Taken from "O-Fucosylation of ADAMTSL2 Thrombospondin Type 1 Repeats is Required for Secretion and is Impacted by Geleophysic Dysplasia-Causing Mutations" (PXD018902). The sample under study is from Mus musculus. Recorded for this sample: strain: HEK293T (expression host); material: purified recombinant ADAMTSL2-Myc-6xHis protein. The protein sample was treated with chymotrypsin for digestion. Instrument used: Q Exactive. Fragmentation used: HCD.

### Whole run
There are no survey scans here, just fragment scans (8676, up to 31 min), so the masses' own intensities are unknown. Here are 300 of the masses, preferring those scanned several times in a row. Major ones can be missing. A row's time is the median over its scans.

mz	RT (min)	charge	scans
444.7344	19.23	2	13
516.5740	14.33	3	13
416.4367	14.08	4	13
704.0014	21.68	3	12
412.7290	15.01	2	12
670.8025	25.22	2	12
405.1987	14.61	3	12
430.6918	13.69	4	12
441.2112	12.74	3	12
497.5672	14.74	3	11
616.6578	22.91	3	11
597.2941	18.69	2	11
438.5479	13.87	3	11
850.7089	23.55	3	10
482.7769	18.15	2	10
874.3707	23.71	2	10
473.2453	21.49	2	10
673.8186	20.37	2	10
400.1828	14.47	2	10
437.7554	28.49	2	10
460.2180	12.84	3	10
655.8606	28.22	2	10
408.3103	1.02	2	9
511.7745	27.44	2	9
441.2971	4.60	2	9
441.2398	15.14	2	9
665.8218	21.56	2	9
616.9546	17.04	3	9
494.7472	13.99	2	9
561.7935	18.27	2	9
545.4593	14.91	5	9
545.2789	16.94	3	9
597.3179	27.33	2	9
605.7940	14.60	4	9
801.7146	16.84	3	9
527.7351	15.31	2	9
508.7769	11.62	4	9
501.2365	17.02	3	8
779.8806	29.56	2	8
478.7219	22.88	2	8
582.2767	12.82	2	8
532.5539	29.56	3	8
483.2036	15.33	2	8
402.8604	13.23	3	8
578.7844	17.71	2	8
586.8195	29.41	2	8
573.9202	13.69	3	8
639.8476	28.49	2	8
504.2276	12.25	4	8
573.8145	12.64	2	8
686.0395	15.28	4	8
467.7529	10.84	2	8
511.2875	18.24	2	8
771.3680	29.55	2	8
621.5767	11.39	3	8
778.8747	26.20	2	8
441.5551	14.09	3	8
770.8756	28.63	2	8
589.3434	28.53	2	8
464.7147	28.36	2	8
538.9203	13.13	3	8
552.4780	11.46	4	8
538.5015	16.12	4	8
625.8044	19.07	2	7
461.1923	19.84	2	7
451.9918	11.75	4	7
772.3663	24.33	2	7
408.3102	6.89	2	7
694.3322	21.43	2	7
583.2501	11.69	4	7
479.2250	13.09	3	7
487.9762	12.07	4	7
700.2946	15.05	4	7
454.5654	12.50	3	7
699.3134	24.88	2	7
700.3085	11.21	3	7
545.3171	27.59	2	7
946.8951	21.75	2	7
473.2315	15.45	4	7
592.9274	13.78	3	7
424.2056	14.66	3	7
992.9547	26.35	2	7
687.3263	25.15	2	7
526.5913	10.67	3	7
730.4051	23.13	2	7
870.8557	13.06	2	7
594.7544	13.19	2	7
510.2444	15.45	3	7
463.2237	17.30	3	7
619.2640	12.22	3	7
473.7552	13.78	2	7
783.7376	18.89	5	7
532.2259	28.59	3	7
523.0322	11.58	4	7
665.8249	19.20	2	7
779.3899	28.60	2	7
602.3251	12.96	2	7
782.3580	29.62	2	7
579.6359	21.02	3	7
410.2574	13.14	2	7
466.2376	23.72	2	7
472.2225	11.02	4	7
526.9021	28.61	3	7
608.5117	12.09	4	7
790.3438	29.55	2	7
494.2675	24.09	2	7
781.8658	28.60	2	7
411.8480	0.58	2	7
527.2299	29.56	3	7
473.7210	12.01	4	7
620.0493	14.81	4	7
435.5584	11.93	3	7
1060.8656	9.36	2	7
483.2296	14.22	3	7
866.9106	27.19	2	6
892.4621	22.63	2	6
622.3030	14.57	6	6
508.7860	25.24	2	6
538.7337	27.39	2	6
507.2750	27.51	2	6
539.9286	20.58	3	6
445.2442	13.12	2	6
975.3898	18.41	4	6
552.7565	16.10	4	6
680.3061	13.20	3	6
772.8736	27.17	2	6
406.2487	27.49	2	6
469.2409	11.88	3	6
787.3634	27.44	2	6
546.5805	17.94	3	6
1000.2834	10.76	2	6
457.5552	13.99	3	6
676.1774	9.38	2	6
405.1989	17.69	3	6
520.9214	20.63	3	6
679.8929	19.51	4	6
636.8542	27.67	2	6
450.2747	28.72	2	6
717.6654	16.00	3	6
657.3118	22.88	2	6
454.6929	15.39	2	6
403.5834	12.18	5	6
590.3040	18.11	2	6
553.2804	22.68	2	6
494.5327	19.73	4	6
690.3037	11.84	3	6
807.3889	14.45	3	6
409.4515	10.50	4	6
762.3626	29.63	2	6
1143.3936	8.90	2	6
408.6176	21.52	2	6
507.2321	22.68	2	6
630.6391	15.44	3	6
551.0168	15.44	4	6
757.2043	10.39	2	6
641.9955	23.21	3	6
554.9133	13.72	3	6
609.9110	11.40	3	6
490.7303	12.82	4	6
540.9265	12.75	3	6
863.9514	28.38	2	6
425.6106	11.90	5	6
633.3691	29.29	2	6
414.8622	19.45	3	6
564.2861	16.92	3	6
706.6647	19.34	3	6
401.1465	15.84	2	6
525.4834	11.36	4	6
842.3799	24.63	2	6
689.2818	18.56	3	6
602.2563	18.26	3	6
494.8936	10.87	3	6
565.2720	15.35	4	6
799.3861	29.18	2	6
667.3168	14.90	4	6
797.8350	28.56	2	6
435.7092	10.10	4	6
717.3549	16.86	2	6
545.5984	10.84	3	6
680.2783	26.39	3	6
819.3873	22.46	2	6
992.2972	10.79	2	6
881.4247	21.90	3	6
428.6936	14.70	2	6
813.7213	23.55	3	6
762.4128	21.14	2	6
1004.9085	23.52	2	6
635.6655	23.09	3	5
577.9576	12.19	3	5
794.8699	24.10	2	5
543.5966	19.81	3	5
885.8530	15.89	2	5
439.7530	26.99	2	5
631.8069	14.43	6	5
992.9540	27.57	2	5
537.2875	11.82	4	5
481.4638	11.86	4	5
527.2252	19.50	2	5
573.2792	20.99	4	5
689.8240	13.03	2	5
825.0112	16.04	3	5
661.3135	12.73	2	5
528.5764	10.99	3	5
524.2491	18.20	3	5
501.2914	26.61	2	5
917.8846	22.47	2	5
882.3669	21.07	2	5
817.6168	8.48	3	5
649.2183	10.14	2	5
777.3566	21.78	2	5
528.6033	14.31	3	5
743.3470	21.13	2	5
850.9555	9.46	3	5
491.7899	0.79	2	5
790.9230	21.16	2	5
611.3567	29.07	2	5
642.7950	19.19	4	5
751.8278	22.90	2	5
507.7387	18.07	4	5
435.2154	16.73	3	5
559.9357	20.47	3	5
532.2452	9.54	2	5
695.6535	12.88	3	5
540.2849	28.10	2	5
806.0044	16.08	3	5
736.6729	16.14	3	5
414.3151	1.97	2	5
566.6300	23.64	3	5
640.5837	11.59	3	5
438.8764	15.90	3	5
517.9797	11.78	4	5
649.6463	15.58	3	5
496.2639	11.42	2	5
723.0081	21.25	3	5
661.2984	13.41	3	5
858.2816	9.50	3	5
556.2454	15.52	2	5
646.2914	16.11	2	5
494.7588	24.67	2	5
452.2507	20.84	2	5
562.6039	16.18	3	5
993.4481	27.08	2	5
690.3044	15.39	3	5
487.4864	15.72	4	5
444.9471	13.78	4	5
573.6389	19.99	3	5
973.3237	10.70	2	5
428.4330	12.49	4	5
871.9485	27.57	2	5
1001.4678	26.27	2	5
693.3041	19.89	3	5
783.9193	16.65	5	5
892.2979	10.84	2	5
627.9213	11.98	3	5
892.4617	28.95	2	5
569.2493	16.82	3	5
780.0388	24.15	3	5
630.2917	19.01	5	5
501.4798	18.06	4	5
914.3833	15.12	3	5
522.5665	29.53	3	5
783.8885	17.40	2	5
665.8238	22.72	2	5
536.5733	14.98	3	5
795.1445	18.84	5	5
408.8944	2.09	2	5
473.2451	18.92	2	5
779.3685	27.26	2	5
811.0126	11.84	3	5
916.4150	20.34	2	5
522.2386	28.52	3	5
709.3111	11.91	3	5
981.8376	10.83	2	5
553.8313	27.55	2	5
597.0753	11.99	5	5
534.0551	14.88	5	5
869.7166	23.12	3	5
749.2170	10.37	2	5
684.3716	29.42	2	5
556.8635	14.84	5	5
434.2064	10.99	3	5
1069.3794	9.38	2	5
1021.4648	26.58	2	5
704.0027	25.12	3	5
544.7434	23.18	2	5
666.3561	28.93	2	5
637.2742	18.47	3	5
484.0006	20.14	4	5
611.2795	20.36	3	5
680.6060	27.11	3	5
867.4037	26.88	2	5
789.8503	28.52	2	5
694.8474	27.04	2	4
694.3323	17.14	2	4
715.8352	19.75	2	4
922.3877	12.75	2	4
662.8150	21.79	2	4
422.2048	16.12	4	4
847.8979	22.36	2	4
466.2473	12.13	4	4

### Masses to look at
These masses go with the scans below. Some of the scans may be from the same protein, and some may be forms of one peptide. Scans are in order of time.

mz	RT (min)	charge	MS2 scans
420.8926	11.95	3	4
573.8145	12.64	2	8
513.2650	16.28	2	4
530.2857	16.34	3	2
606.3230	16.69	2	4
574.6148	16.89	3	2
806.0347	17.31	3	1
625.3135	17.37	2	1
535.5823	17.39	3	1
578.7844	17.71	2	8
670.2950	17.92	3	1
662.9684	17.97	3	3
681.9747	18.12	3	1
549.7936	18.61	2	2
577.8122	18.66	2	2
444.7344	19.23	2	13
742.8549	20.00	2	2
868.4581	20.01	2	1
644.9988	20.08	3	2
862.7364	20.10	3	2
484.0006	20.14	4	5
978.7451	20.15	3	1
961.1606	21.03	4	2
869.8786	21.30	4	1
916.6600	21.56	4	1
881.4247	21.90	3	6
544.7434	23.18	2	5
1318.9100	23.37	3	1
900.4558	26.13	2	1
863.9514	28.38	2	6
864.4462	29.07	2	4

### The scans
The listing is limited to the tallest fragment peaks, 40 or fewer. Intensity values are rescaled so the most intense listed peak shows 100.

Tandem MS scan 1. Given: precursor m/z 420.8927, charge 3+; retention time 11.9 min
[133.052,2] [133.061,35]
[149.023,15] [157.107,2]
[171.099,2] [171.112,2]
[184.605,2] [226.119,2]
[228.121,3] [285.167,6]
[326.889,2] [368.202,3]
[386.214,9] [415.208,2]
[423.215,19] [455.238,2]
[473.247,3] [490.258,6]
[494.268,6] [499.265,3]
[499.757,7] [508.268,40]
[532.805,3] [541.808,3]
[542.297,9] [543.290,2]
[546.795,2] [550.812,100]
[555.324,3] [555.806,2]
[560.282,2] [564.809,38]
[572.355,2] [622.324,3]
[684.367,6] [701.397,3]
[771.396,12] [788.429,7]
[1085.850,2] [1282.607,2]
Annotation: 133.06 is y1 | 572.36 is y5 | 701.40 is y6 | 788.43 is y7 | 285.17 is b2 | 386.21 is b3 | 473.25 is b4 | 560.28 is b5 | 423.22 is b7^2 | 508.27 is b9^2 | 564.81 is b10^2 | 555.32 is y5-NH3 | 684.37 is y6-NH3 | 771.40 is y7-NH3 | 368.20 is b3-H2O | 184.61 is b3-H2O^2 | 455.24 is b4-H2O | 228.12 is b4-H2O^2 | 499.27 is b9-H2O^2 | 499.76 is b9-NH3^2 | 555.81 is b10-H2O^2 | 171.11 is internal LG
Proposed peptide: RQTSSERLGLN
Probability correct: 99%

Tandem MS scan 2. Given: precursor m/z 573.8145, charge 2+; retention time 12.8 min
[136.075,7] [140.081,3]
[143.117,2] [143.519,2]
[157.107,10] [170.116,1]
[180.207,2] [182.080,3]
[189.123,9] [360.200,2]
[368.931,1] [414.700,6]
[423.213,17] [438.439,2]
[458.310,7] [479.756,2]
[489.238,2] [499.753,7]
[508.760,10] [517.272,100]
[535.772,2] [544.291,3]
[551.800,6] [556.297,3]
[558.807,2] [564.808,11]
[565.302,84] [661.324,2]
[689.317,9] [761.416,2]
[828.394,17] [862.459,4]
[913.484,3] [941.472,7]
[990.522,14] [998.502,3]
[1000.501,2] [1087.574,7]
Annotation: 189.12 is y2 | 458.31 is y4 | 761.42 is y7 | 862.46 is y8 | 990.52 is y9 | 689.32 is b6 | 423.21 is b7^2 | 479.76 is b8^2 | 828.39 is b7-NH3 | 414.70 is b7-NH3^2 | 941.47 is b8-NH3 | 998.50 is b9-NH3 | 499.75 is b9-NH3^2 | 661.32 is a6 | 564.81 is p-H2O^2 | 565.30 is p-NH3^2
Proposed peptide: RQTSSERLGL
Probability correct: 99%

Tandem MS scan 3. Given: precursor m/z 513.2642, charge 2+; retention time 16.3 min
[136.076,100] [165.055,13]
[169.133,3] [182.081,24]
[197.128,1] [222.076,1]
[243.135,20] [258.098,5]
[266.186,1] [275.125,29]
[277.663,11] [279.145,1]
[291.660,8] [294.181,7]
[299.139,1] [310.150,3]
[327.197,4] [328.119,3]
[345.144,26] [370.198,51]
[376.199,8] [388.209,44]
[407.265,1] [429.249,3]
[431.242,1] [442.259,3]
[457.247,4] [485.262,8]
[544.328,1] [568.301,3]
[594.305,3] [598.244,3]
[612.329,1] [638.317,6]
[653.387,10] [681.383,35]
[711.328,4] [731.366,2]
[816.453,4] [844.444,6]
Annotation: 182.08 is y1 | 345.14 is y2 | 638.32 is y5 | 275.13 is b2 | 388.21 is b3 | 485.26 is b4 | 243.14 is b4^2 | 291.66 is b5^2 | 681.38 is b6 | 844.44 is b7 | 370.20 is b3-H2O | 653.39 is a6 | 816.45 is a7 | 169.13 is internal PV-CO | 197.13 is internal PV | 294.18 is internal PPV | 407.27 is internal LPPV | 457.25 is internal PPVY | 136.08 is Imm-Y
Proposed peptide: HHLPPVYY
Probability correct: 99%

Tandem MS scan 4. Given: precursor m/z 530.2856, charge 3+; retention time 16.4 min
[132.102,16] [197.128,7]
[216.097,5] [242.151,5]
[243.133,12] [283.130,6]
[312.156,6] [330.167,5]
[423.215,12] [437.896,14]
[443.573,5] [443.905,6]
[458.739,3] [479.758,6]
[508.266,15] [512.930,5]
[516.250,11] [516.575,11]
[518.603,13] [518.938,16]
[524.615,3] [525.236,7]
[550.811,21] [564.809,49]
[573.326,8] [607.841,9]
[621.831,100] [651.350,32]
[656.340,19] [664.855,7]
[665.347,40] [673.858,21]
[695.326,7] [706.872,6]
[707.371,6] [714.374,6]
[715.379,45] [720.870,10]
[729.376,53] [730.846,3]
Relative to scan 1, this peptide measures about 328.18 Da heavier. Recurring here: scan 1's b7^2, b9^2 and b10^2.
Annotation: 132.10 is y1 | 423.22 is b7^2 | 479.76 is b8^2 | 508.27 is b9^2 | 564.81 is b10^2 | 621.83 is b11^2 | 665.35 is b12^2 | 729.38 is b13^2 | 242.15 is y2-H2O | 243.13 is y2-NH3 | 330.17 is y3-NH3 | 656.34 is b12-H2O^2 | 720.87 is b13-NH3^2 | 216.10 is internal SQ
Proposed peptide: RQTSSERLGLNSQL
Probability correct: 99%

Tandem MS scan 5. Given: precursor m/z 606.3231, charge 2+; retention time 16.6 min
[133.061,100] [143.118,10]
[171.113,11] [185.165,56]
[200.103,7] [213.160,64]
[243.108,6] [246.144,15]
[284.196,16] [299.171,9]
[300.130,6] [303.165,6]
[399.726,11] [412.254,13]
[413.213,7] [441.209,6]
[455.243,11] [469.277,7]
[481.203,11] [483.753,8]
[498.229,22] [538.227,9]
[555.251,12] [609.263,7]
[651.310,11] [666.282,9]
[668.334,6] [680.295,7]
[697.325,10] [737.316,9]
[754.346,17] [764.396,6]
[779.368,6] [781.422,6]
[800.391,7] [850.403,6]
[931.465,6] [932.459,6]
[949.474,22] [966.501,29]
Annotation: 133.06 is y1 | 246.14 is y2 | 303.17 is y3 | 800.39 is y8 | 213.16 is b2 | 284.20 is b3 | 412.25 is b4 | 469.28 is b5 | 781.42 is b8 | 966.50 is b10 | 413.21 is y4-H2O | 764.40 is b8-NH3 | 949.47 is b10-NH3 | 185.17 is a2 | 143.12 is internal VA-CO | 171.11 is internal VA | 200.10 is internal AQ | 243.11 is internal NQ | 299.17 is internal VAQ | 300.13 is internal NQG | 441.21 is internal PTNQ | 498.23 is internal PTNQG
Proposed peptide: IVAQGPTNQGLN
Probability correct: 99%

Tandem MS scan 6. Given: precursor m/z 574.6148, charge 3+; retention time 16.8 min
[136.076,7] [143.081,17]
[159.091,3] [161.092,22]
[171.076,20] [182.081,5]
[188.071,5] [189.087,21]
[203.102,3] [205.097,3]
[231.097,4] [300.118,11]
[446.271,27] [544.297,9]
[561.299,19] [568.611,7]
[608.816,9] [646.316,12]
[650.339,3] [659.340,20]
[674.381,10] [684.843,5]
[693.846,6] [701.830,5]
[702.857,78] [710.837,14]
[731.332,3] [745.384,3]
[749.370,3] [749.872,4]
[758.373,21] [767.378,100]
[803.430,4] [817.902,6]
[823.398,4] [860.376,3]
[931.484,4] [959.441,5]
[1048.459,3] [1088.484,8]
Annotation: 446.27 is y4 | 561.30 is y5 | 674.38 is y6 | 803.43 is y7 | 931.48 is y8 | 544.30 is y9^2 | 608.82 is y10^2 | 659.34 is y11^2 | 702.86 is y12^2 | 767.38 is y13^2 | 817.90 is y14^2 | 189.09 is b2 | 1048.46 is b9 | 650.34 is y11-H2O^2 | 693.85 is y12-H2O^2 | 758.37 is y13-H2O^2 | 171.08 is b2-H2O | 300.12 is b3-H2O | 161.09 is a2 | 568.61 is p-H2O^3 | 203.10 is internal TE-CO | 231.10 is internal TE
Proposed peptide: STESTERQELDSARL
Probability correct: 99%

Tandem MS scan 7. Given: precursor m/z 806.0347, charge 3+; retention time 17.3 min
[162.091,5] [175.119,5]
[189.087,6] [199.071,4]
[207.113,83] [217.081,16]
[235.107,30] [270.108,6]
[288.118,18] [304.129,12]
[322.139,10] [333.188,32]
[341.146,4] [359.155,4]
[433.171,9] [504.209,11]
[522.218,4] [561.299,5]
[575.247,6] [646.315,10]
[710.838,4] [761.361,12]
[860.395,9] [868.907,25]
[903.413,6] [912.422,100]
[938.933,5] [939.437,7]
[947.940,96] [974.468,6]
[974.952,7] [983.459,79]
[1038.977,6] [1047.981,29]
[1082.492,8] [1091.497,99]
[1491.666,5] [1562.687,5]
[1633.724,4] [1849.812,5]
Annotation: 175.12 is y1 | 333.19 is y3 | 561.30 is y5 | 646.32 is y11^2 | 710.84 is y12^2 | 761.36 is y13^2 | 868.91 is y15^2 | 912.42 is y16^2 | 947.94 is y17^2 | 983.46 is y18^2 | 1047.98 is y19^2 | 1091.50 is y20^2 | 235.11 is b2 | 322.14 is b3 | 522.22 is b5 | 860.40 is y15-NH3^2 | 903.41 is y16-H2O^2 | 938.93 is y17-H2O^2 | 974.95 is y18-NH3^2 | 1038.98 is y19-H2O^2 | 1082.49 is y20-H2O^2 | 304.13 is b3-H2O | 433.17 is b4-H2O | 504.21 is b5-H2O | 575.25 is b6-H2O | 207.11 is a2 | 189.09 is internal ST | 199.07 is internal SE-H2O | 217.08 is internal SE | 270.11 is internal SEA-H2O | 288.12 is internal SEA | 359.16 is internal SEAA | 939.44 is y17-H2O^2+i
Proposed peptide: SFSEAASQSTESTERQELDSAR
Probability correct: 99%

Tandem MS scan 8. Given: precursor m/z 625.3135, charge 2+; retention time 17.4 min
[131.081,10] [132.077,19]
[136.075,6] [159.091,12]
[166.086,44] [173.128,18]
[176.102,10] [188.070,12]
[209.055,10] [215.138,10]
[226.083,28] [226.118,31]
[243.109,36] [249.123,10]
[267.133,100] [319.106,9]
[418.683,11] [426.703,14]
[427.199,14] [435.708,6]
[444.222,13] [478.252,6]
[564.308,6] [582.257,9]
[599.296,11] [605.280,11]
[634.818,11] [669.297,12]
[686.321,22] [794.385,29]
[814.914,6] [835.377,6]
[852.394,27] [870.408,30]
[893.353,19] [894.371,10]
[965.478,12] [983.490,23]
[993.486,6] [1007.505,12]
Annotation: 166.09 is y1 | 267.13 is y2 | 564.31 is y5 | 1007.51 is y9 | 243.11 is b2 | 599.30 is b5 | 686.32 is b6 | 870.41 is b8 | 435.71 is b8^2 | 983.49 is b9 | 249.12 is y2-H2O | 226.08 is b2-NH3 | 582.26 is b5-NH3 | 669.30 is b6-NH3 | 852.39 is b8-H2O | 426.70 is b8-H2O^2 | 427.20 is b8-NH3^2 | 965.48 is b9-H2O | 215.14 is internal IT | 444.22 is internal NGK[Carbamidomethyl]S
Proposed peptide: NQNGK[Carbamidomethyl]SPSITF
Probability correct: 70%

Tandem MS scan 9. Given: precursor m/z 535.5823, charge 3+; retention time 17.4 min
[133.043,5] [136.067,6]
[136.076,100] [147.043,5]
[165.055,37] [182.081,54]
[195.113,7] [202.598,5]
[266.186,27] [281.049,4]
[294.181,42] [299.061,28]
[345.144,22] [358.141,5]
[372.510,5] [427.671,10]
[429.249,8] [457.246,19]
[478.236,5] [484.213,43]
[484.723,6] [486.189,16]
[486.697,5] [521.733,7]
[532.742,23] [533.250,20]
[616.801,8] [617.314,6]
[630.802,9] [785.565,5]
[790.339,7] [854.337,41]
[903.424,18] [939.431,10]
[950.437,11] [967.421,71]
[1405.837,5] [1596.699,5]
Compared with scan 3, this peptide measures about 579.21 Da heavier. Shared peaks include scan 3's y1 and y2. Shifted by that mass, divided by the ion's charge: that scan's b2 to 854.34 (b7 here), b3 to 967.42 (b8 here), b4^2 to 532.74 (b9^2 here).
Annotation: 182.08 is y1 | 345.14 is y2 | 854.34 is b7 | 427.67 is b7^2 | 967.42 is b8 | 484.21 is b8^2 | 532.74 is b9^2 | 630.80 is b11^2 | 790.34 is b7-CH4SO | 903.42 is b8-CH4SO | 939.43 is a8 | 195.11 is internal PP | 294.18 is internal PPV | 457.25 is internal PPVY | 136.08 is Imm-Y
Proposed peptide: [Gln->pyro-Glu]-QSPHM[Oxidation]HHLPPVYY
Probability correct: 85%

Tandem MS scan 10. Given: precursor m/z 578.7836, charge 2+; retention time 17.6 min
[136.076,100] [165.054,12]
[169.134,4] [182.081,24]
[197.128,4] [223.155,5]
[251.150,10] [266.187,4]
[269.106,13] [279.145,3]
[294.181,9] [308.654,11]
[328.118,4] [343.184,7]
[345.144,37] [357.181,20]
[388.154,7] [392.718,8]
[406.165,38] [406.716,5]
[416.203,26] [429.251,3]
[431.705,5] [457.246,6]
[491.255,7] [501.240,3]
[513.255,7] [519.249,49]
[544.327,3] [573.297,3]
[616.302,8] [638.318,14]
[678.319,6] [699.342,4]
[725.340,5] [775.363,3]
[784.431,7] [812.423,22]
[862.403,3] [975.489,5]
Against scan 3, the neutral mass is about 131.04 Da heavier. Shared peaks include scan 3's y1, y2 and y5. Moved by the same mass, divided by the ion's charge: scan 3's b2 to 406.17 (b3 here), b3 to 519.25 (b4 here), b4 to 616.30 (b5 here), b4^2 to 308.65 (b5^2 here), b5^2 to 357.18 (b6^2 here).
Annotation: 182.08 is y1 | 345.14 is y2 | 638.32 is y5 | 269.11 is b2 | 406.17 is b3 | 519.25 is b4 | 616.30 is b5 | 308.65 is b5^2 | 357.18 is b6^2 | 812.42 is b7 | 406.72 is b7^2 | 975.49 is b8 | 388.15 is b3-H2O | 501.24 is b4-H2O | 491.26 is a4 | 784.43 is a7 | 169.13 is internal PV-CO | 197.13 is internal PV | 223.16 is internal HL-CO | 251.15 is internal HL | 294.18 is internal PPV | 457.25 is internal PPVY | 136.08 is Imm-Y
Proposed peptide: MHHLPPVYY
Probability correct: 99%

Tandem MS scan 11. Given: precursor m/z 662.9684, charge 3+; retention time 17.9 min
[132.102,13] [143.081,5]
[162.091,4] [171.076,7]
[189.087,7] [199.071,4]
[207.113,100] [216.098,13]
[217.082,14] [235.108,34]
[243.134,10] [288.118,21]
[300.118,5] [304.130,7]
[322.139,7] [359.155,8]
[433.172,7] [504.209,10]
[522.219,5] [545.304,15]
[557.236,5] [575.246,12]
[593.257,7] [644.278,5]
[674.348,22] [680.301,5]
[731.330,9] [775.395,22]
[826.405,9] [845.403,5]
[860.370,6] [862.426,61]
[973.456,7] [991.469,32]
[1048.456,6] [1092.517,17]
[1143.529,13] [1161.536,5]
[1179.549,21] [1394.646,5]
Relative to scan 7, the neutral mass is about 429.20 Da lighter. The peaks in common include that scan's b2, b3 and b5. Moved by the same mass: that scan's y5 to 132.10 (y1 here).
Annotation: 132.10 is y1 | 545.30 is y4 | 674.35 is y5 | 775.40 is y6 | 862.43 is y7 | 991.47 is y8 | 1092.52 is y9 | 1179.55 is y10 | 1394.65 is y12 | 235.11 is b2 | 322.14 is b3 | 522.22 is b5 | 593.26 is b6 | 243.13 is y2-H2O | 845.40 is y7-NH3 | 973.46 is y8-H2O | 1161.54 is y10-H2O | 304.13 is b3-H2O | 433.17 is b4-H2O | 504.21 is b5-H2O | 575.25 is b6-H2O | 207.11 is a2 | 143.08 is internal AA | 171.08 is internal ST-H2O | 189.09 is internal ST | 199.07 is internal SE-H2O | 216.10 is internal SQ | 217.08 is internal SE | 288.12 is internal SEA | 359.16 is internal SEAA
Proposed peptide: SFSEAASQSTESTERQEL
Probability correct: 99%

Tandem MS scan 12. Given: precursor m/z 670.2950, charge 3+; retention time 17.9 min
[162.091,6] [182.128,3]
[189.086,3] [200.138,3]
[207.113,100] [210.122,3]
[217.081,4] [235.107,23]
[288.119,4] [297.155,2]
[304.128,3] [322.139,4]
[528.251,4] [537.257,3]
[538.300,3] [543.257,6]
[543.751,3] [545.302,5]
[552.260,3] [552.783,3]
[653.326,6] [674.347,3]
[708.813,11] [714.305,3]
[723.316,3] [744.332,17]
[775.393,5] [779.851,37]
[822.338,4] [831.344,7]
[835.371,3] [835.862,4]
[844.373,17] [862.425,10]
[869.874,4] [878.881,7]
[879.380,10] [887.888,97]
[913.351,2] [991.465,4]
Relative to scan 11, this peptide measures about 21.98 Da heavier. Recurring here: that scan's b2, b3, y4, y5, y6 and y7.
Annotation: 545.30 is y4 | 674.35 is y5 | 775.39 is y6 | 862.43 is y7 | 708.81 is y12^2 | 744.33 is y13^2 | 779.85 is y14^2 | 844.37 is y15^2 | 887.89 is y16^2 | 235.11 is b2 | 322.14 is b3 | 835.37 is y15-H2O^2 | 835.86 is y15-NH3^2 | 878.88 is y16-H2O^2 | 879.38 is y16-NH3^2 | 304.13 is b3-H2O | 207.11 is a2 | 189.09 is internal ST | 217.08 is internal SE | 288.12 is internal SEA
Proposed peptide: SFSEAASQSTESTERQEL, carrying a sodium ion in place of a proton (+21.982 Da) at an undetermined site
Probability correct: 90%

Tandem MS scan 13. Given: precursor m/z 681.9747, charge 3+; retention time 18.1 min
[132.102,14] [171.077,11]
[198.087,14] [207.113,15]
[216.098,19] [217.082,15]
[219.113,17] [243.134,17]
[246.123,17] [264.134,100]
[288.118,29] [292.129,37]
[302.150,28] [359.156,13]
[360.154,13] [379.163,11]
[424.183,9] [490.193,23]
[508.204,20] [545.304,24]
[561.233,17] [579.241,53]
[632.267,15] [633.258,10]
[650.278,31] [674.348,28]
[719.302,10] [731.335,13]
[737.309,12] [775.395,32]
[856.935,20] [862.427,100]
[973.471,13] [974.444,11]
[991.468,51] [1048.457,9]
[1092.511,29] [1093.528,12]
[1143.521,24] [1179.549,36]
Relative to scan 11, the neutral mass is about 57.02 Da heavier. The peaks in common include scan 11's y1, y4, y5, y6, y7, y8, y9 and y10. Moved by the same mass: scan 11's b2 to 292.13, b3 to 379.16, b5 to 579.24, b6 to 650.28.
Annotation: 132.10 is y1 | 545.30 is y4 | 674.35 is y5 | 775.40 is y6 | 862.43 is y7 | 991.47 is y8 | 1092.51 is y9 | 1179.55 is y10 | 292.13 is b2 | 379.16 is b3 | 508.20 is b4 | 579.24 is b5 | 650.28 is b6 | 737.31 is b7 | 243.13 is y2-H2O | 974.44 is y8-NH3 | 490.19 is b4-H2O | 561.23 is b5-H2O | 632.27 is b6-H2O | 719.30 is b7-H2O | 264.13 is a2 | 198.09 is internal SQ-H2O | 216.10 is internal SQ | 217.08 is internal SE | 288.12 is internal SEA | 359.16 is internal SEAA
Proposed peptide: [Carbamidomethyl]-SFSEAASQSTESTERQEL
Probability correct: 70%

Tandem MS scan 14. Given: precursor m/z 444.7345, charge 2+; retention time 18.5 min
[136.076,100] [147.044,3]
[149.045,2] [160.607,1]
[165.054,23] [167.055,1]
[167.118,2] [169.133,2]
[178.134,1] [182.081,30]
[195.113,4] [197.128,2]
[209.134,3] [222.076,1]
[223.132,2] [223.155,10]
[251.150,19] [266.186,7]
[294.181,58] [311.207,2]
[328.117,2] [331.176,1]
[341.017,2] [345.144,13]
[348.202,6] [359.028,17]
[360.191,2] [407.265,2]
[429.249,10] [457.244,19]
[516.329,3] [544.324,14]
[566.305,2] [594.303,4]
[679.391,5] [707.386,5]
Relative to scan 3, the neutral mass is about 137.06 Da lighter. The peaks in common include scan 3's y1 and y2. Moved by the same mass, divided by the ion's charge: that scan's b3 to 251.15 (b2 here), b4 to 348.20 (b3 here), b5^2 to 223.13 (b4^2 here), b6 to 544.32 (b5 here), b7 to 707.39 (b6 here).
Annotation: 182.08 is y1 | 345.14 is y2 | 251.15 is b2 | 348.20 is b3 | 223.13 is b4^2 | 544.32 is b5 | 707.39 is b6 | 223.16 is a2 | 516.33 is a5 | 679.39 is a6 | 167.12 is internal PP-CO | 169.13 is internal PV-CO | 195.11 is internal PP | 197.13 is internal PV | 294.18 is internal PPV | 360.19 is internal PVY | 407.27 is internal LPPV | 457.24 is internal PPVY | 136.08 is Imm-Y
Proposed peptide: HLPPVYY
Probability correct: 99%

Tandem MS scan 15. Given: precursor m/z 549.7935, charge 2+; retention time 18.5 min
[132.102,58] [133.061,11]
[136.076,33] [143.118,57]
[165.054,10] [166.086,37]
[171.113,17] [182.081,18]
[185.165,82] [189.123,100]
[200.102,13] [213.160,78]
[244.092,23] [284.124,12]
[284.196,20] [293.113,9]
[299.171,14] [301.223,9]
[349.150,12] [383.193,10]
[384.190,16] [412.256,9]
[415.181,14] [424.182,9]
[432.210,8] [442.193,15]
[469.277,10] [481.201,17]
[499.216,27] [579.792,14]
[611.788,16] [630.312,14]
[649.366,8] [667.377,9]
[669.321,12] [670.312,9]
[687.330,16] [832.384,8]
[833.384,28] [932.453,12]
Relative to scan 5, this peptide measures about 113.06 Da lighter. The peaks in common include scan 5's b2, b3, b4 and b5. Moved by the same mass: scan 5's y8 to 687.33 (y7 here).
Annotation: 132.10 is y1 | 189.12 is y2 | 432.21 is y4 | 630.31 is y6 | 687.33 is y7 | 213.16 is b2 | 284.20 is b3 | 412.26 is b4 | 469.28 is b5 | 667.38 is b7 | 171.11 is y2-H2O | 299.17 is y3-H2O | 415.18 is y4-NH3 | 669.32 is y7-H2O | 649.37 is b7-H2O | 185.17 is a2 | 200.10 is internal AQ | 244.09 is internal N[Deamidated]Q | 384.19 is internal QGPT | 442.19 is internal PTN[Deamidated]Q | 499.22 is internal PTN[Deamidated]QG
Proposed peptide: IVAQGPTN[Deamidated]QGL
Probability correct: 90%
Not ruled out: IVAQGPTNQ[Deamidated]GL (5%)
Too few site-determining ions to place the modification firmly.

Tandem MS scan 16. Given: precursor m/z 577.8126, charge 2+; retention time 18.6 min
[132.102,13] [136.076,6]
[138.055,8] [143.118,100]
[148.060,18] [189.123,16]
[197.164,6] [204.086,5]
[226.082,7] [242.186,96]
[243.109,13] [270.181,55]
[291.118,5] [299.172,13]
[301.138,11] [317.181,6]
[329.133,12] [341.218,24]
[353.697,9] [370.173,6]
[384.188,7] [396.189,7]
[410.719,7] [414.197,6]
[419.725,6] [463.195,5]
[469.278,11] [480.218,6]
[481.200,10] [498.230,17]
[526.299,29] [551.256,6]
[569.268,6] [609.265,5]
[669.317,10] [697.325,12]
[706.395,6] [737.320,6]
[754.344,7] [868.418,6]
Annotation: 132.10 is y1 | 189.12 is y2 | 317.18 is y3 | 270.18 is b2 | 341.22 is b3 | 469.28 is b4 | 526.30 is b5 | 299.17 is y3-H2O | 414.20 is y4-NH3 | 669.32 is y7-NH3 | 868.42 is y9-NH3 | 706.40 is b7-H2O | 143.12 is a1 | 242.19 is a2 | 243.11 is internal NQ | 370.17 is internal GPTN | 384.19 is internal QGPT | 498.23 is internal PTNQG
Proposed peptide: [Carbamidomethyl]-IVAQGPTNQGL
Probability correct: 70%

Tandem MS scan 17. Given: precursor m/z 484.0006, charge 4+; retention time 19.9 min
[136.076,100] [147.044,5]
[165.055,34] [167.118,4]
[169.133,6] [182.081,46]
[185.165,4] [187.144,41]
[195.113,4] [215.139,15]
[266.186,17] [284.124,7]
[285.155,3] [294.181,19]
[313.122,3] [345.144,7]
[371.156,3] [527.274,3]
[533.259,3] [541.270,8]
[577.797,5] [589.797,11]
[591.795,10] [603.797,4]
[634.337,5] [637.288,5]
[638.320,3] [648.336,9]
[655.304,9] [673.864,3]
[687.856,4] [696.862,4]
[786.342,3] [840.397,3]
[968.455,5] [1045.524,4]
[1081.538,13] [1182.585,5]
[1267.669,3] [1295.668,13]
Against scan 10, this peptide measures about 776.42 Da heavier. Recurring here: that scan's y1, y2 and y5. Shifted by that mass, divided by the ion's charge: scan 10's b2 to 1045.52 (b9 here), b3 to 1182.59 (b10 here), b4 to 1295.67 (b11 here), b5^2 to 696.86 (b12^2 here).
Annotation: 182.08 is y1 | 345.14 is y2 | 541.27 is y4 | 638.32 is y5 | 215.14 is b2 | 1045.52 is b9 | 1182.59 is b10 | 591.80 is b10^2 | 1295.67 is b11 | 648.34 is b11^2 | 696.86 is b12^2 | 687.86 is b12-H2O^2 | 187.14 is a2 | 1267.67 is a11 | 167.12 is internal PP-CO | 195.11 is internal PP | 294.18 is internal PPV | 136.08 is Imm-Y
Proposed peptide: TLLQSPHMHHLPPVYY
Probability correct: 90%

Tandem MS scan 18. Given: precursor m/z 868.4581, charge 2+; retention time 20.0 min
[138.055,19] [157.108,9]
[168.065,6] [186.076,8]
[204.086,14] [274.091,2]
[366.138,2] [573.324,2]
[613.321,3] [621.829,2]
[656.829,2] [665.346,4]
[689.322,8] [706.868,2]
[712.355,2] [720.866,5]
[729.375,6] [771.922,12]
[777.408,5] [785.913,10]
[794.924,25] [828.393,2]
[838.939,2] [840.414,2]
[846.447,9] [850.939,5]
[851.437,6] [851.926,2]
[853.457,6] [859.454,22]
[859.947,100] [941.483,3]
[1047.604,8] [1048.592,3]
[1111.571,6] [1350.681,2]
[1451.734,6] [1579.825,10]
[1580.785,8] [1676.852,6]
Against scan 4, this peptide measures about 147.07 Da heavier. Shared peaks include that scan's b11^2, b12^2 and b13^2.
Annotation: 1047.60 is y9 | 1350.68 is y12 | 1451.73 is y13 | 1579.83 is y14 | 689.32 is b6 | 621.83 is b11^2 | 665.35 is b12^2 | 729.38 is b13^2 | 785.91 is b14^2 | 828.39 is b7-NH3 | 941.48 is b8-NH3 | 1111.57 is b10-NH3 | 613.32 is b11-NH3^2 | 656.83 is b12-NH3^2 | 720.87 is b13-NH3^2 | 777.41 is b14-NH3^2 | 859.45 is p-H2O^2 | 859.95 is p-NH3^2
Proposed peptide: RQTSSERLGLNSQLF
Probability correct: 99%

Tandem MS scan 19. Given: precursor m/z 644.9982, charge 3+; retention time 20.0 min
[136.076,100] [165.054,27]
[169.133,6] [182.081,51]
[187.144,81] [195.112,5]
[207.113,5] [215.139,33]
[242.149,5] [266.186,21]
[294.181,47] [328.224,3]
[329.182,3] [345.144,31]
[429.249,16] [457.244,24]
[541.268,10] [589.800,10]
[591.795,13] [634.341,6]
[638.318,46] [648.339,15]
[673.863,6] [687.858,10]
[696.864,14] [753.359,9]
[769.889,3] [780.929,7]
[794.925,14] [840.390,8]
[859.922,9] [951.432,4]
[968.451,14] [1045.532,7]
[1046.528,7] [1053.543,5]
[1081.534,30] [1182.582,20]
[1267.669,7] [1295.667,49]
The same neutral mass as scan 17, at another charge and at about the same time. Recurring here: that scan's b10^2, b11, b11^2, b12^2, y1, y2, y4 and y5.
Annotation: 182.08 is y1 | 345.14 is y2 | 541.27 is y4 | 638.32 is y5 | 859.92 is y14^2 | 215.14 is b2 | 328.22 is b3 | 1045.53 is b9 | 1182.58 is b10 | 591.80 is b10^2 | 1295.67 is b11 | 648.34 is b11^2 | 696.86 is b12^2 | 794.93 is b14^2 | 687.86 is b12-H2O^2 | 187.14 is a2 | 1267.67 is a11 | 195.11 is internal PP | 242.15 is internal LQ | 294.18 is internal PPV | 329.18 is internal LQS | 457.24 is internal PPVY | 753.36 is internal PHMHHL | 136.08 is Imm-Y | 1046.53 is b9+i
Proposed peptide: TLLQSPHMHHLPPVYY
Probability correct: 99%

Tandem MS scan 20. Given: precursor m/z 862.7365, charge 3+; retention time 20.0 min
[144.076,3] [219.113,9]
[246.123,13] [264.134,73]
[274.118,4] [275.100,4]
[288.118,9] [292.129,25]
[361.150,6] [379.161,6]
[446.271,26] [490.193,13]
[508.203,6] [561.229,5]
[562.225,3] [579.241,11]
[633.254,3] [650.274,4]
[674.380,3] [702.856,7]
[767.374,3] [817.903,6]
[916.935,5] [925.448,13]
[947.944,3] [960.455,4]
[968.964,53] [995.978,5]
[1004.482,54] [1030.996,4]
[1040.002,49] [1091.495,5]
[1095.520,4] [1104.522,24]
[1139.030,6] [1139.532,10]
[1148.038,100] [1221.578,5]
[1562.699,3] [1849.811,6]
Compared with scan 6, the neutral mass is about 864.37 Da heavier. The peaks in common include that scan's y4, y6, y12^2, y13^2 and y14^2.
Annotation: 446.27 is y4 | 674.38 is y6 | 702.86 is y12^2 | 767.37 is y13^2 | 817.90 is y14^2 | 925.45 is y16^2 | 968.96 is y17^2 | 1004.48 is y18^2 | 1040.00 is y19^2 | 1104.52 is y20^2 | 1148.04 is y21^2 | 1221.58 is y22^2 | 292.13 is b2 | 379.16 is b3 | 508.20 is b4 | 579.24 is b5 | 650.27 is b6 | 916.94 is y16-NH3^2 | 960.46 is y17-NH3^2 | 1031.00 is y19-H2O^2 | 1095.52 is y20-H2O^2 | 1139.03 is y21-H2O^2 | 1139.53 is y21-NH3^2 | 274.12 is b2-H2O | 361.15 is b3-H2O | 490.19 is b4-H2O | 561.23 is b5-H2O | 264.13 is a2 | 288.12 is internal SEA
Proposed peptide: [Carbamidomethyl]-SFSEAASQSTESTERQELDSARL
Probability correct: 75%

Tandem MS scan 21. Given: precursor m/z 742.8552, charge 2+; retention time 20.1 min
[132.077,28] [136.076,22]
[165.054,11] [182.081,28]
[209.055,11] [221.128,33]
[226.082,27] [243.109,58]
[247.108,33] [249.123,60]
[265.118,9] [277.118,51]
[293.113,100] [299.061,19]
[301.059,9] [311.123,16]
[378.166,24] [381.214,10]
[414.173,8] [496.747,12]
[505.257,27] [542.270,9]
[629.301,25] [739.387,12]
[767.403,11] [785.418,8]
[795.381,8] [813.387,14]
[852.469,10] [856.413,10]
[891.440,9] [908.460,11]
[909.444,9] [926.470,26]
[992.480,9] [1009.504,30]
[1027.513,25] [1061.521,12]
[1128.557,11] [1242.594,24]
Annotation: 182.08 is y1 | 311.12 is y2 | 856.41 is y7 | 1128.56 is y10 | 1242.59 is y11 | 243.11 is b2 | 414.17 is b4 | 542.27 is b5 | 629.30 is b6 | 813.39 is b8 | 926.47 is b9 | 1027.51 is b10 | 293.11 is y2-H2O | 226.08 is b2-NH3 | 795.38 is b8-H2O | 908.46 is b9-H2O | 909.44 is b9-NH3 | 1009.50 is b10-H2O | 505.26 is b10-H2O^2 | 221.13 is internal TF-CO | 249.12 is internal TF | 277.12 is internal FE | 378.17 is internal TFE | 136.08 is Imm-Y
Proposed peptide: NQNGKSPSITFEY
Probability correct: 99%

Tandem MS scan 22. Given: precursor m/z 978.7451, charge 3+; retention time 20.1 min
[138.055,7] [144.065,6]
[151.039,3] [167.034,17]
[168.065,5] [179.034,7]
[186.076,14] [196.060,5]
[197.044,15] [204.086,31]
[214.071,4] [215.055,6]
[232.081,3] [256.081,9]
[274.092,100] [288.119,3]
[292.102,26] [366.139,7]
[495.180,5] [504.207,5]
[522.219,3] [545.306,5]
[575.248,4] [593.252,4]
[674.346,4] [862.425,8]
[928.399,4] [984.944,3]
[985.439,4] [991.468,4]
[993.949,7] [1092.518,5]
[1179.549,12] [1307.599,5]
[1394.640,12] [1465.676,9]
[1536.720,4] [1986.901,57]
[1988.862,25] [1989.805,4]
Annotation: 545.31 is y4 | 674.35 is y5 | 862.43 is y7 | 991.47 is y8 | 1092.52 is y9 | 1179.55 is y10 | 1307.60 is y11 | 1394.64 is y12 | 1465.68 is y13 | 1536.72 is y14 | 522.22 is b5 | 593.25 is b6 | 928.40 is b17^2 | 504.21 is b5-H2O | 575.25 is b6-H2O | 138.06 is oxonium HexNAc fragment | 144.07 is oxonium HexNAc fragment | 168.07 is oxonium HexNAc-2H2O | 186.08 is oxonium HexNAc-H2O | 204.09 is oxonium HexNAc | 274.09 is oxonium NeuAc-H2O | 292.10 is oxonium NeuAc | 366.14 is oxonium HexHexNAc | 993.95 is Y0^2 | 1986.90 is Y0 | 288.12 is internal SEA
Proposed peptide: SFSEAASQSTESTERQEL plus O-linked sugar of composition HexNAc1Hex1NeuAc2 (+947.323 Da), site not determined
Probability correct: 90%

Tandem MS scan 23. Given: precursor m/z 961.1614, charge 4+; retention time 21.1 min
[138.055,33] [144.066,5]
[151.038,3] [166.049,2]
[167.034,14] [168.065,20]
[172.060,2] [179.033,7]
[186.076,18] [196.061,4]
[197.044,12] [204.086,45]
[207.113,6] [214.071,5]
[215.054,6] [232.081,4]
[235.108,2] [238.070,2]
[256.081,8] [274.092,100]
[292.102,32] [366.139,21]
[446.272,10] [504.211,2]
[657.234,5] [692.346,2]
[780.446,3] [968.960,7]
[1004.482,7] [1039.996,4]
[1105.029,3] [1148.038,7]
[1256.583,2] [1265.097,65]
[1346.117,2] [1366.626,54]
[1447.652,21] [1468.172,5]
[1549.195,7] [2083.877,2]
Annotation: nothing assigned
Proposed peptide: unknown

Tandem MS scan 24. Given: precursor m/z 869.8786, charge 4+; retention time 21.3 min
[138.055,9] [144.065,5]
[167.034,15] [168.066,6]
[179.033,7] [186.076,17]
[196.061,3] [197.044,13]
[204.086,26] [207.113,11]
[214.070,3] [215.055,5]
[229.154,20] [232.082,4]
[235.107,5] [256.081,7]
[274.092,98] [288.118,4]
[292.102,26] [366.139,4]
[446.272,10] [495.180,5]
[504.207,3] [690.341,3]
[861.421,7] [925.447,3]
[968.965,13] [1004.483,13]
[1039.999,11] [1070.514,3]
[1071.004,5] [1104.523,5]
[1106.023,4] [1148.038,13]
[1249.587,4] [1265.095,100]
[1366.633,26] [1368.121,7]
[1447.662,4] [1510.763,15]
Annotation: nothing assigned
Proposed peptide: none found

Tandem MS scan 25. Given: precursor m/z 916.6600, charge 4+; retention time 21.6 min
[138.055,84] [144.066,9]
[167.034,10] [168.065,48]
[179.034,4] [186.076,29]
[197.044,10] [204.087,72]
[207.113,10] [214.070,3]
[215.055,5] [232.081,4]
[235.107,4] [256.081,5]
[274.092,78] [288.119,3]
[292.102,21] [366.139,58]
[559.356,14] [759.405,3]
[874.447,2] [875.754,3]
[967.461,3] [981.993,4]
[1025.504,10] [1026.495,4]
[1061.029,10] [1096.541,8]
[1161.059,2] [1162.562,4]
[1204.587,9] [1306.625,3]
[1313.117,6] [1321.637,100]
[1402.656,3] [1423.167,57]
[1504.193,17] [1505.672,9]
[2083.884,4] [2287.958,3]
Annotation: nothing assigned
Proposed peptide: no peptide assigned

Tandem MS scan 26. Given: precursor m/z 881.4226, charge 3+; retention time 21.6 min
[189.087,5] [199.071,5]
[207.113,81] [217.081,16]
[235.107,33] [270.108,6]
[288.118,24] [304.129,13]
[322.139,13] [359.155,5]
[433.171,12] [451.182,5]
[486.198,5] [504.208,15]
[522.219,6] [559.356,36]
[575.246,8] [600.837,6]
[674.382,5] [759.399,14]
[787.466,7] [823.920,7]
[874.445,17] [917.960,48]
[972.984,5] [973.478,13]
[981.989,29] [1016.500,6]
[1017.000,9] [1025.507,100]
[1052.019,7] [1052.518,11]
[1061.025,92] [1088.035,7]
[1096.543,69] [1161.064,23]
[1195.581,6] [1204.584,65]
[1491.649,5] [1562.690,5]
Compared with scan 7, this peptide measures about 226.16 Da heavier. The peaks in common include that scan's b2, b3 and b5. Shifted by that mass, divided by the ion's charge: that scan's y3 to 559.36 (y5 here), y5 to 787.47 (y7 here), y11^2 to 759.40 (y13^2 here), y12^2 to 823.92 (y14^2 here), y13^2 to 874.45 (y15^2 here).
Annotation: 559.36 is y5 | 674.38 is y6 | 787.47 is y7 | 600.84 is y10^2 | 759.40 is y13^2 | 823.92 is y14^2 | 874.45 is y15^2 | 917.96 is y16^2 | 981.99 is y17^2 | 1025.51 is y18^2 | 1061.03 is y19^2 | 1096.54 is y20^2 | 1161.06 is y21^2 | 1204.58 is y22^2 | 235.11 is b2 | 322.14 is b3 | 451.18 is b4 | 522.22 is b5 | 972.98 is y17-H2O^2 | 973.48 is y17-NH3^2 | 1016.50 is y18-H2O^2 | 1017.00 is y18-NH3^2 | 1052.02 is y19-H2O^2 | 1052.52 is y19-NH3^2 | 1088.04 is y20-NH3^2 | 1195.58 is y22-H2O^2 | 304.13 is b3-H2O | 433.17 is b4-H2O | 504.21 is b5-H2O | 575.25 is b6-H2O | 207.11 is a2 | 189.09 is internal ST | 199.07 is internal SE-H2O | 217.08 is internal SE | 270.11 is internal SEA-H2O | 288.12 is internal SEA | 359.16 is internal SEAA
Proposed peptide: SFSEAASQSTESTERQELDSARLL
Probability correct: 99%

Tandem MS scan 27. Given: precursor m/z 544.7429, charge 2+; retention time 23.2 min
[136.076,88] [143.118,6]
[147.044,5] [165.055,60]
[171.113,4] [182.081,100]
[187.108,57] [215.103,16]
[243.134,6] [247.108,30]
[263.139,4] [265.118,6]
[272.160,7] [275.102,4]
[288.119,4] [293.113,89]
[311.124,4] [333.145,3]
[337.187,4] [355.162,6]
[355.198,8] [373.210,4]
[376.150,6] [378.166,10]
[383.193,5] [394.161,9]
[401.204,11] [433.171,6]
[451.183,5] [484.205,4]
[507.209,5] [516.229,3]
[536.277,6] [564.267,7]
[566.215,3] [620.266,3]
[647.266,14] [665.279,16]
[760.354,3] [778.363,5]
Annotation: 182.08 is y1 | 311.12 is y2 | 215.10 is b2 | 378.17 is b3 | 507.21 is b4 | 665.28 is b6 | 778.36 is b7 | 293.11 is y2-H2O | 564.27 is y5-H2O | 647.27 is b6-H2O | 760.35 is b7-H2O | 187.11 is a2 | 143.12 is internal GI-CO | 171.11 is internal GI | 243.13 is internal IE | 263.14 is internal VY | 272.16 is internal TGI | 288.12 is internal ETG | 376.15 is internal YET-H2O | 394.16 is internal YET | 401.20 is internal ETGI | 451.18 is internal YETG | 136.08 is Imm-Y
Proposed peptide: DVYETGIEY
Probability correct: 99%

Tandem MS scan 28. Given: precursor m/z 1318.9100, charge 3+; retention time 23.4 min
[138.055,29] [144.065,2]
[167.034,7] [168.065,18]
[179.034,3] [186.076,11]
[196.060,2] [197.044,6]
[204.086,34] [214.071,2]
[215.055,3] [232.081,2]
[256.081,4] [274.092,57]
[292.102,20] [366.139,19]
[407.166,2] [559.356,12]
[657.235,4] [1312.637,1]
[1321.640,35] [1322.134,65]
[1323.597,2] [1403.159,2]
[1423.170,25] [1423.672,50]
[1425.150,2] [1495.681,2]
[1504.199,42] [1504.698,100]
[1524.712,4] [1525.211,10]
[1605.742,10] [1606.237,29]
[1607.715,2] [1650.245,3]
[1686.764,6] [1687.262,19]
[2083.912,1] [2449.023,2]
Annotation: nothing assigned
Proposed peptide: not identified

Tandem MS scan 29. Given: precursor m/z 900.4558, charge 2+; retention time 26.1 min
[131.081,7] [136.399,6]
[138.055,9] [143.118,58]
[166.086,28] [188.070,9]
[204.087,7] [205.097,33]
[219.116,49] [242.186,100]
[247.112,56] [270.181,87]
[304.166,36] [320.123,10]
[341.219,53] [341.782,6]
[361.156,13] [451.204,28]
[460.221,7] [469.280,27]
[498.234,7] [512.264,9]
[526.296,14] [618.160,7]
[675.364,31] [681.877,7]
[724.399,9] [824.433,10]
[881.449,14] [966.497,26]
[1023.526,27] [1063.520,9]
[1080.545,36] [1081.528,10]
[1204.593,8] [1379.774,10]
Annotation: 205.10 is y1 | 304.17 is y2 | 451.20 is y3 | 270.18 is b2 | 341.22 is b3 | 469.28 is b4 | 526.30 is b5 | 724.40 is b7 | 966.50 is b9 | 1023.53 is b10 | 143.12 is a1 | 242.19 is a2 | 219.12 is internal VM[Oxidation]-CO | 247.11 is internal VM[Oxidation] | 361.16 is internal NVM[Oxidation] | 460.22 is internal NVM[Oxidation]V | 498.23 is internal PTNQG
Proposed peptide: [Carbamidomethyl]-IVAQGPTNQGLNVM[Oxidation]VW
Probability correct: 70%

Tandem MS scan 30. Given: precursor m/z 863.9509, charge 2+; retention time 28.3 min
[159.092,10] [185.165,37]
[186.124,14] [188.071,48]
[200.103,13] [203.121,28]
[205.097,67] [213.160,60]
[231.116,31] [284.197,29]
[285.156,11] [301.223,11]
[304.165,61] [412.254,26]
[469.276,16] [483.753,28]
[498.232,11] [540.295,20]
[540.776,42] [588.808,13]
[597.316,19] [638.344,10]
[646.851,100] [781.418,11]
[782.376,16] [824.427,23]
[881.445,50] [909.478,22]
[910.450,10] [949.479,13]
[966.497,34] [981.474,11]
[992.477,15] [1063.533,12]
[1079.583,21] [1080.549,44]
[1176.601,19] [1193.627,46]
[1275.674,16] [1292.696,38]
Compared with scan 5, the neutral mass is about 515.26 Da heavier. The peaks in common include scan 5's b2, b3, b4, b5, b8 and b10.
Annotation: 205.10 is y1 | 304.17 is y2 | 213.16 is b2 | 284.20 is b3 | 412.25 is b4 | 469.28 is b5 | 781.42 is b8 | 909.48 is b9 | 966.50 is b10 | 1079.58 is b11 | 1193.63 is b12 | 1292.70 is b13 | 949.48 is b10-NH3 | 1176.60 is b12-NH3 | 1275.67 is b13-NH3 | 185.17 is a2 | 200.10 is internal AQ | 203.12 is internal VM-CO | 231.12 is internal VM | 285.16 is internal GLN | 498.23 is internal PTNQG | 159.09 is Imm-W
Proposed peptide: IVAQGPTNQGLNVMVW
Probability correct: 99%

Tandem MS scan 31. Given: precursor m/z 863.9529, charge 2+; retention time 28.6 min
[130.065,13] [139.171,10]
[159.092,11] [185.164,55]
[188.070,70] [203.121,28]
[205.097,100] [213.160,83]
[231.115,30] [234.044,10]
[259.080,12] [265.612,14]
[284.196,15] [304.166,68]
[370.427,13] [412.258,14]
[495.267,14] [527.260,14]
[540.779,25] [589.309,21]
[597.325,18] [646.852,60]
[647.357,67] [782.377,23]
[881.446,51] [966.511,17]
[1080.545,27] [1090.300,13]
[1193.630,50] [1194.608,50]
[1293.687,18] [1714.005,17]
The same precursor as scan 30 and at about the same time. Recurring here: scan 30's b2, b3, b4, b10, b12, y1 and y2.
Annotation: 205.10 is y1 | 304.17 is y2 | 213.16 is b2 | 284.20 is b3 | 412.26 is b4 | 966.51 is b10 | 1193.63 is b12 | 185.16 is a2 | 203.12 is internal VM-CO | 231.12 is internal VM | 159.09 is Imm-W
Proposed peptide: IVAQGPTNQGLNVMVW
Probability correct: 90%

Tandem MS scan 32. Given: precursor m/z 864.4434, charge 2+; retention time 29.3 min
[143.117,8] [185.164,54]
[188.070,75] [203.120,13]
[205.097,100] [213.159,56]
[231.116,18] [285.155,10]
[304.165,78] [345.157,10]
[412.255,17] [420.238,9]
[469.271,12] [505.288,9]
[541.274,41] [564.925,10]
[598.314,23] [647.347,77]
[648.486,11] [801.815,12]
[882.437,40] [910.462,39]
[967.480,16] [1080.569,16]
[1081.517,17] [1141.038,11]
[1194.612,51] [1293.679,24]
Relative to scan 31, the neutral mass is about 0.98 Da heavier. Shared peaks include scan 31's b2, b4, y1 and y2. Shifted by that mass: that scan's b10 to 967.48, b12 to 1194.61.
Annotation: 205.10 is y1 | 304.17 is y2 | 213.16 is b2 | 412.26 is b4 | 469.27 is b5 | 910.46 is b9 | 967.48 is b10 | 1080.57 is b11 | 1194.61 is b12 | 1293.68 is b13 | 185.16 is a2 | 203.12 is internal VM-CO | 231.12 is internal VM | 285.16 is internal GLN | 345.16 is internal NVM
Proposed peptide: IVAQGPTN[Deamidated]QGLNVMVW
Probability correct: 60%
Not ruled out: IVAQGPTNQ[Deamidated]GLNVMVW (35%)
Too few site-determining ions to place the modification firmly.

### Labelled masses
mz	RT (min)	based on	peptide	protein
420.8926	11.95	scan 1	RQTSSERLGLN	Adamtsl2
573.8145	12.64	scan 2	RQTSSERLGL	Adamtsl2
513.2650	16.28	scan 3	HHLPPVYY	Adamtsl2
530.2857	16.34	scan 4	RQTSSERLGLNSQL	Adamtsl2
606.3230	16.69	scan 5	IVAQGPTNQGLN	Adamtsl2
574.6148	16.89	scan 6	STESTERQELDSARL	Adamtsl2
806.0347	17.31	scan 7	SFSEAASQSTESTERQELDSAR	Adamtsl2
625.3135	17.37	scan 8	NQNGK[Carbamidomethyl]SPSITF (uncertain)	Adamtsl2, if the peptide is right
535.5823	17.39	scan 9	[Gln->pyro-Glu]-QSPHM[Oxidation]HHLPPVYY	Adamtsl2
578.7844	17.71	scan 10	MHHLPPVYY	Adamtsl2
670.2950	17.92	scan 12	SFSEAASQSTESTERQEL and a sodium ion in place of a proton (+21.982 Da), position not fixed by the fragments	Adamtsl2
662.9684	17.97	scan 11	SFSEAASQSTESTERQEL	Adamtsl2
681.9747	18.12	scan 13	[Carbamidomethyl]-SFSEAASQSTESTERQEL (uncertain)	Adamtsl2, if the peptide is right
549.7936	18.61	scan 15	IVAQGPTN[Deamidated]QGL (site uncertain)	Adamtsl2
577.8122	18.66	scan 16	[Carbamidomethyl]-IVAQGPTNQGL (uncertain)	Adamtsl2, if the peptide is right
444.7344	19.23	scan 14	HLPPVYY	Adamtsl2
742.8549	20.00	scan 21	NQNGKSPSITFEY	Adamtsl2
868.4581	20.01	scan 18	RQTSSERLGLNSQLF	Adamtsl2
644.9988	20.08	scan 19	TLLQSPHMHHLPPVYY	Adamtsl2
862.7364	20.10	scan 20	[Carbamidomethyl]-SFSEAASQSTESTERQELDSARL (uncertain)	Adamtsl2, if the peptide is right
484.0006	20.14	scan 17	TLLQSPHMHHLPPVYY	Adamtsl2
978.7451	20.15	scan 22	SFSEAASQSTESTERQEL and O-linked sugar of composition HexNAc1Hex1NeuAc2 (+947.323 Da), position not fixed by the fragments	Adamtsl2
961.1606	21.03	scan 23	not assigned	-
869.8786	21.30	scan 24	not assigned	-
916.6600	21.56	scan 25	not assigned	-
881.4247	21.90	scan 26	SFSEAASQSTESTERQELDSARLL	Adamtsl2
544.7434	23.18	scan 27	DVYETGIEY	Adamtsl2
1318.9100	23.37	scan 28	not assigned	-
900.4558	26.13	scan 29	[Carbamidomethyl]-IVAQGPTNQGLNVM[Oxidation]VW (uncertain)	Adamtsl2, if the peptide is right
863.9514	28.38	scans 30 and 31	IVAQGPTNQGLNVMVW	Adamtsl2
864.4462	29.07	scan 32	IVAQGPTN[Deamidated]QGLNVMVW (site uncertain)	Adamtsl2

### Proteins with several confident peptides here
- Scans 1, 2, 3, 4, 5, 6, 7, 9, 10, 11, 12, 14, 15, 17, 18, 19, 21, 22, 26, 27, 30, 31 and 32: 18 peptides of ADAMTS-like protein 2 (Adamtsl2, Q7TSK7). These scans cover residues 291-368 and 379-393 of its 957 residues. Scans 8, 13, 16, 20 and 29 may belong here too.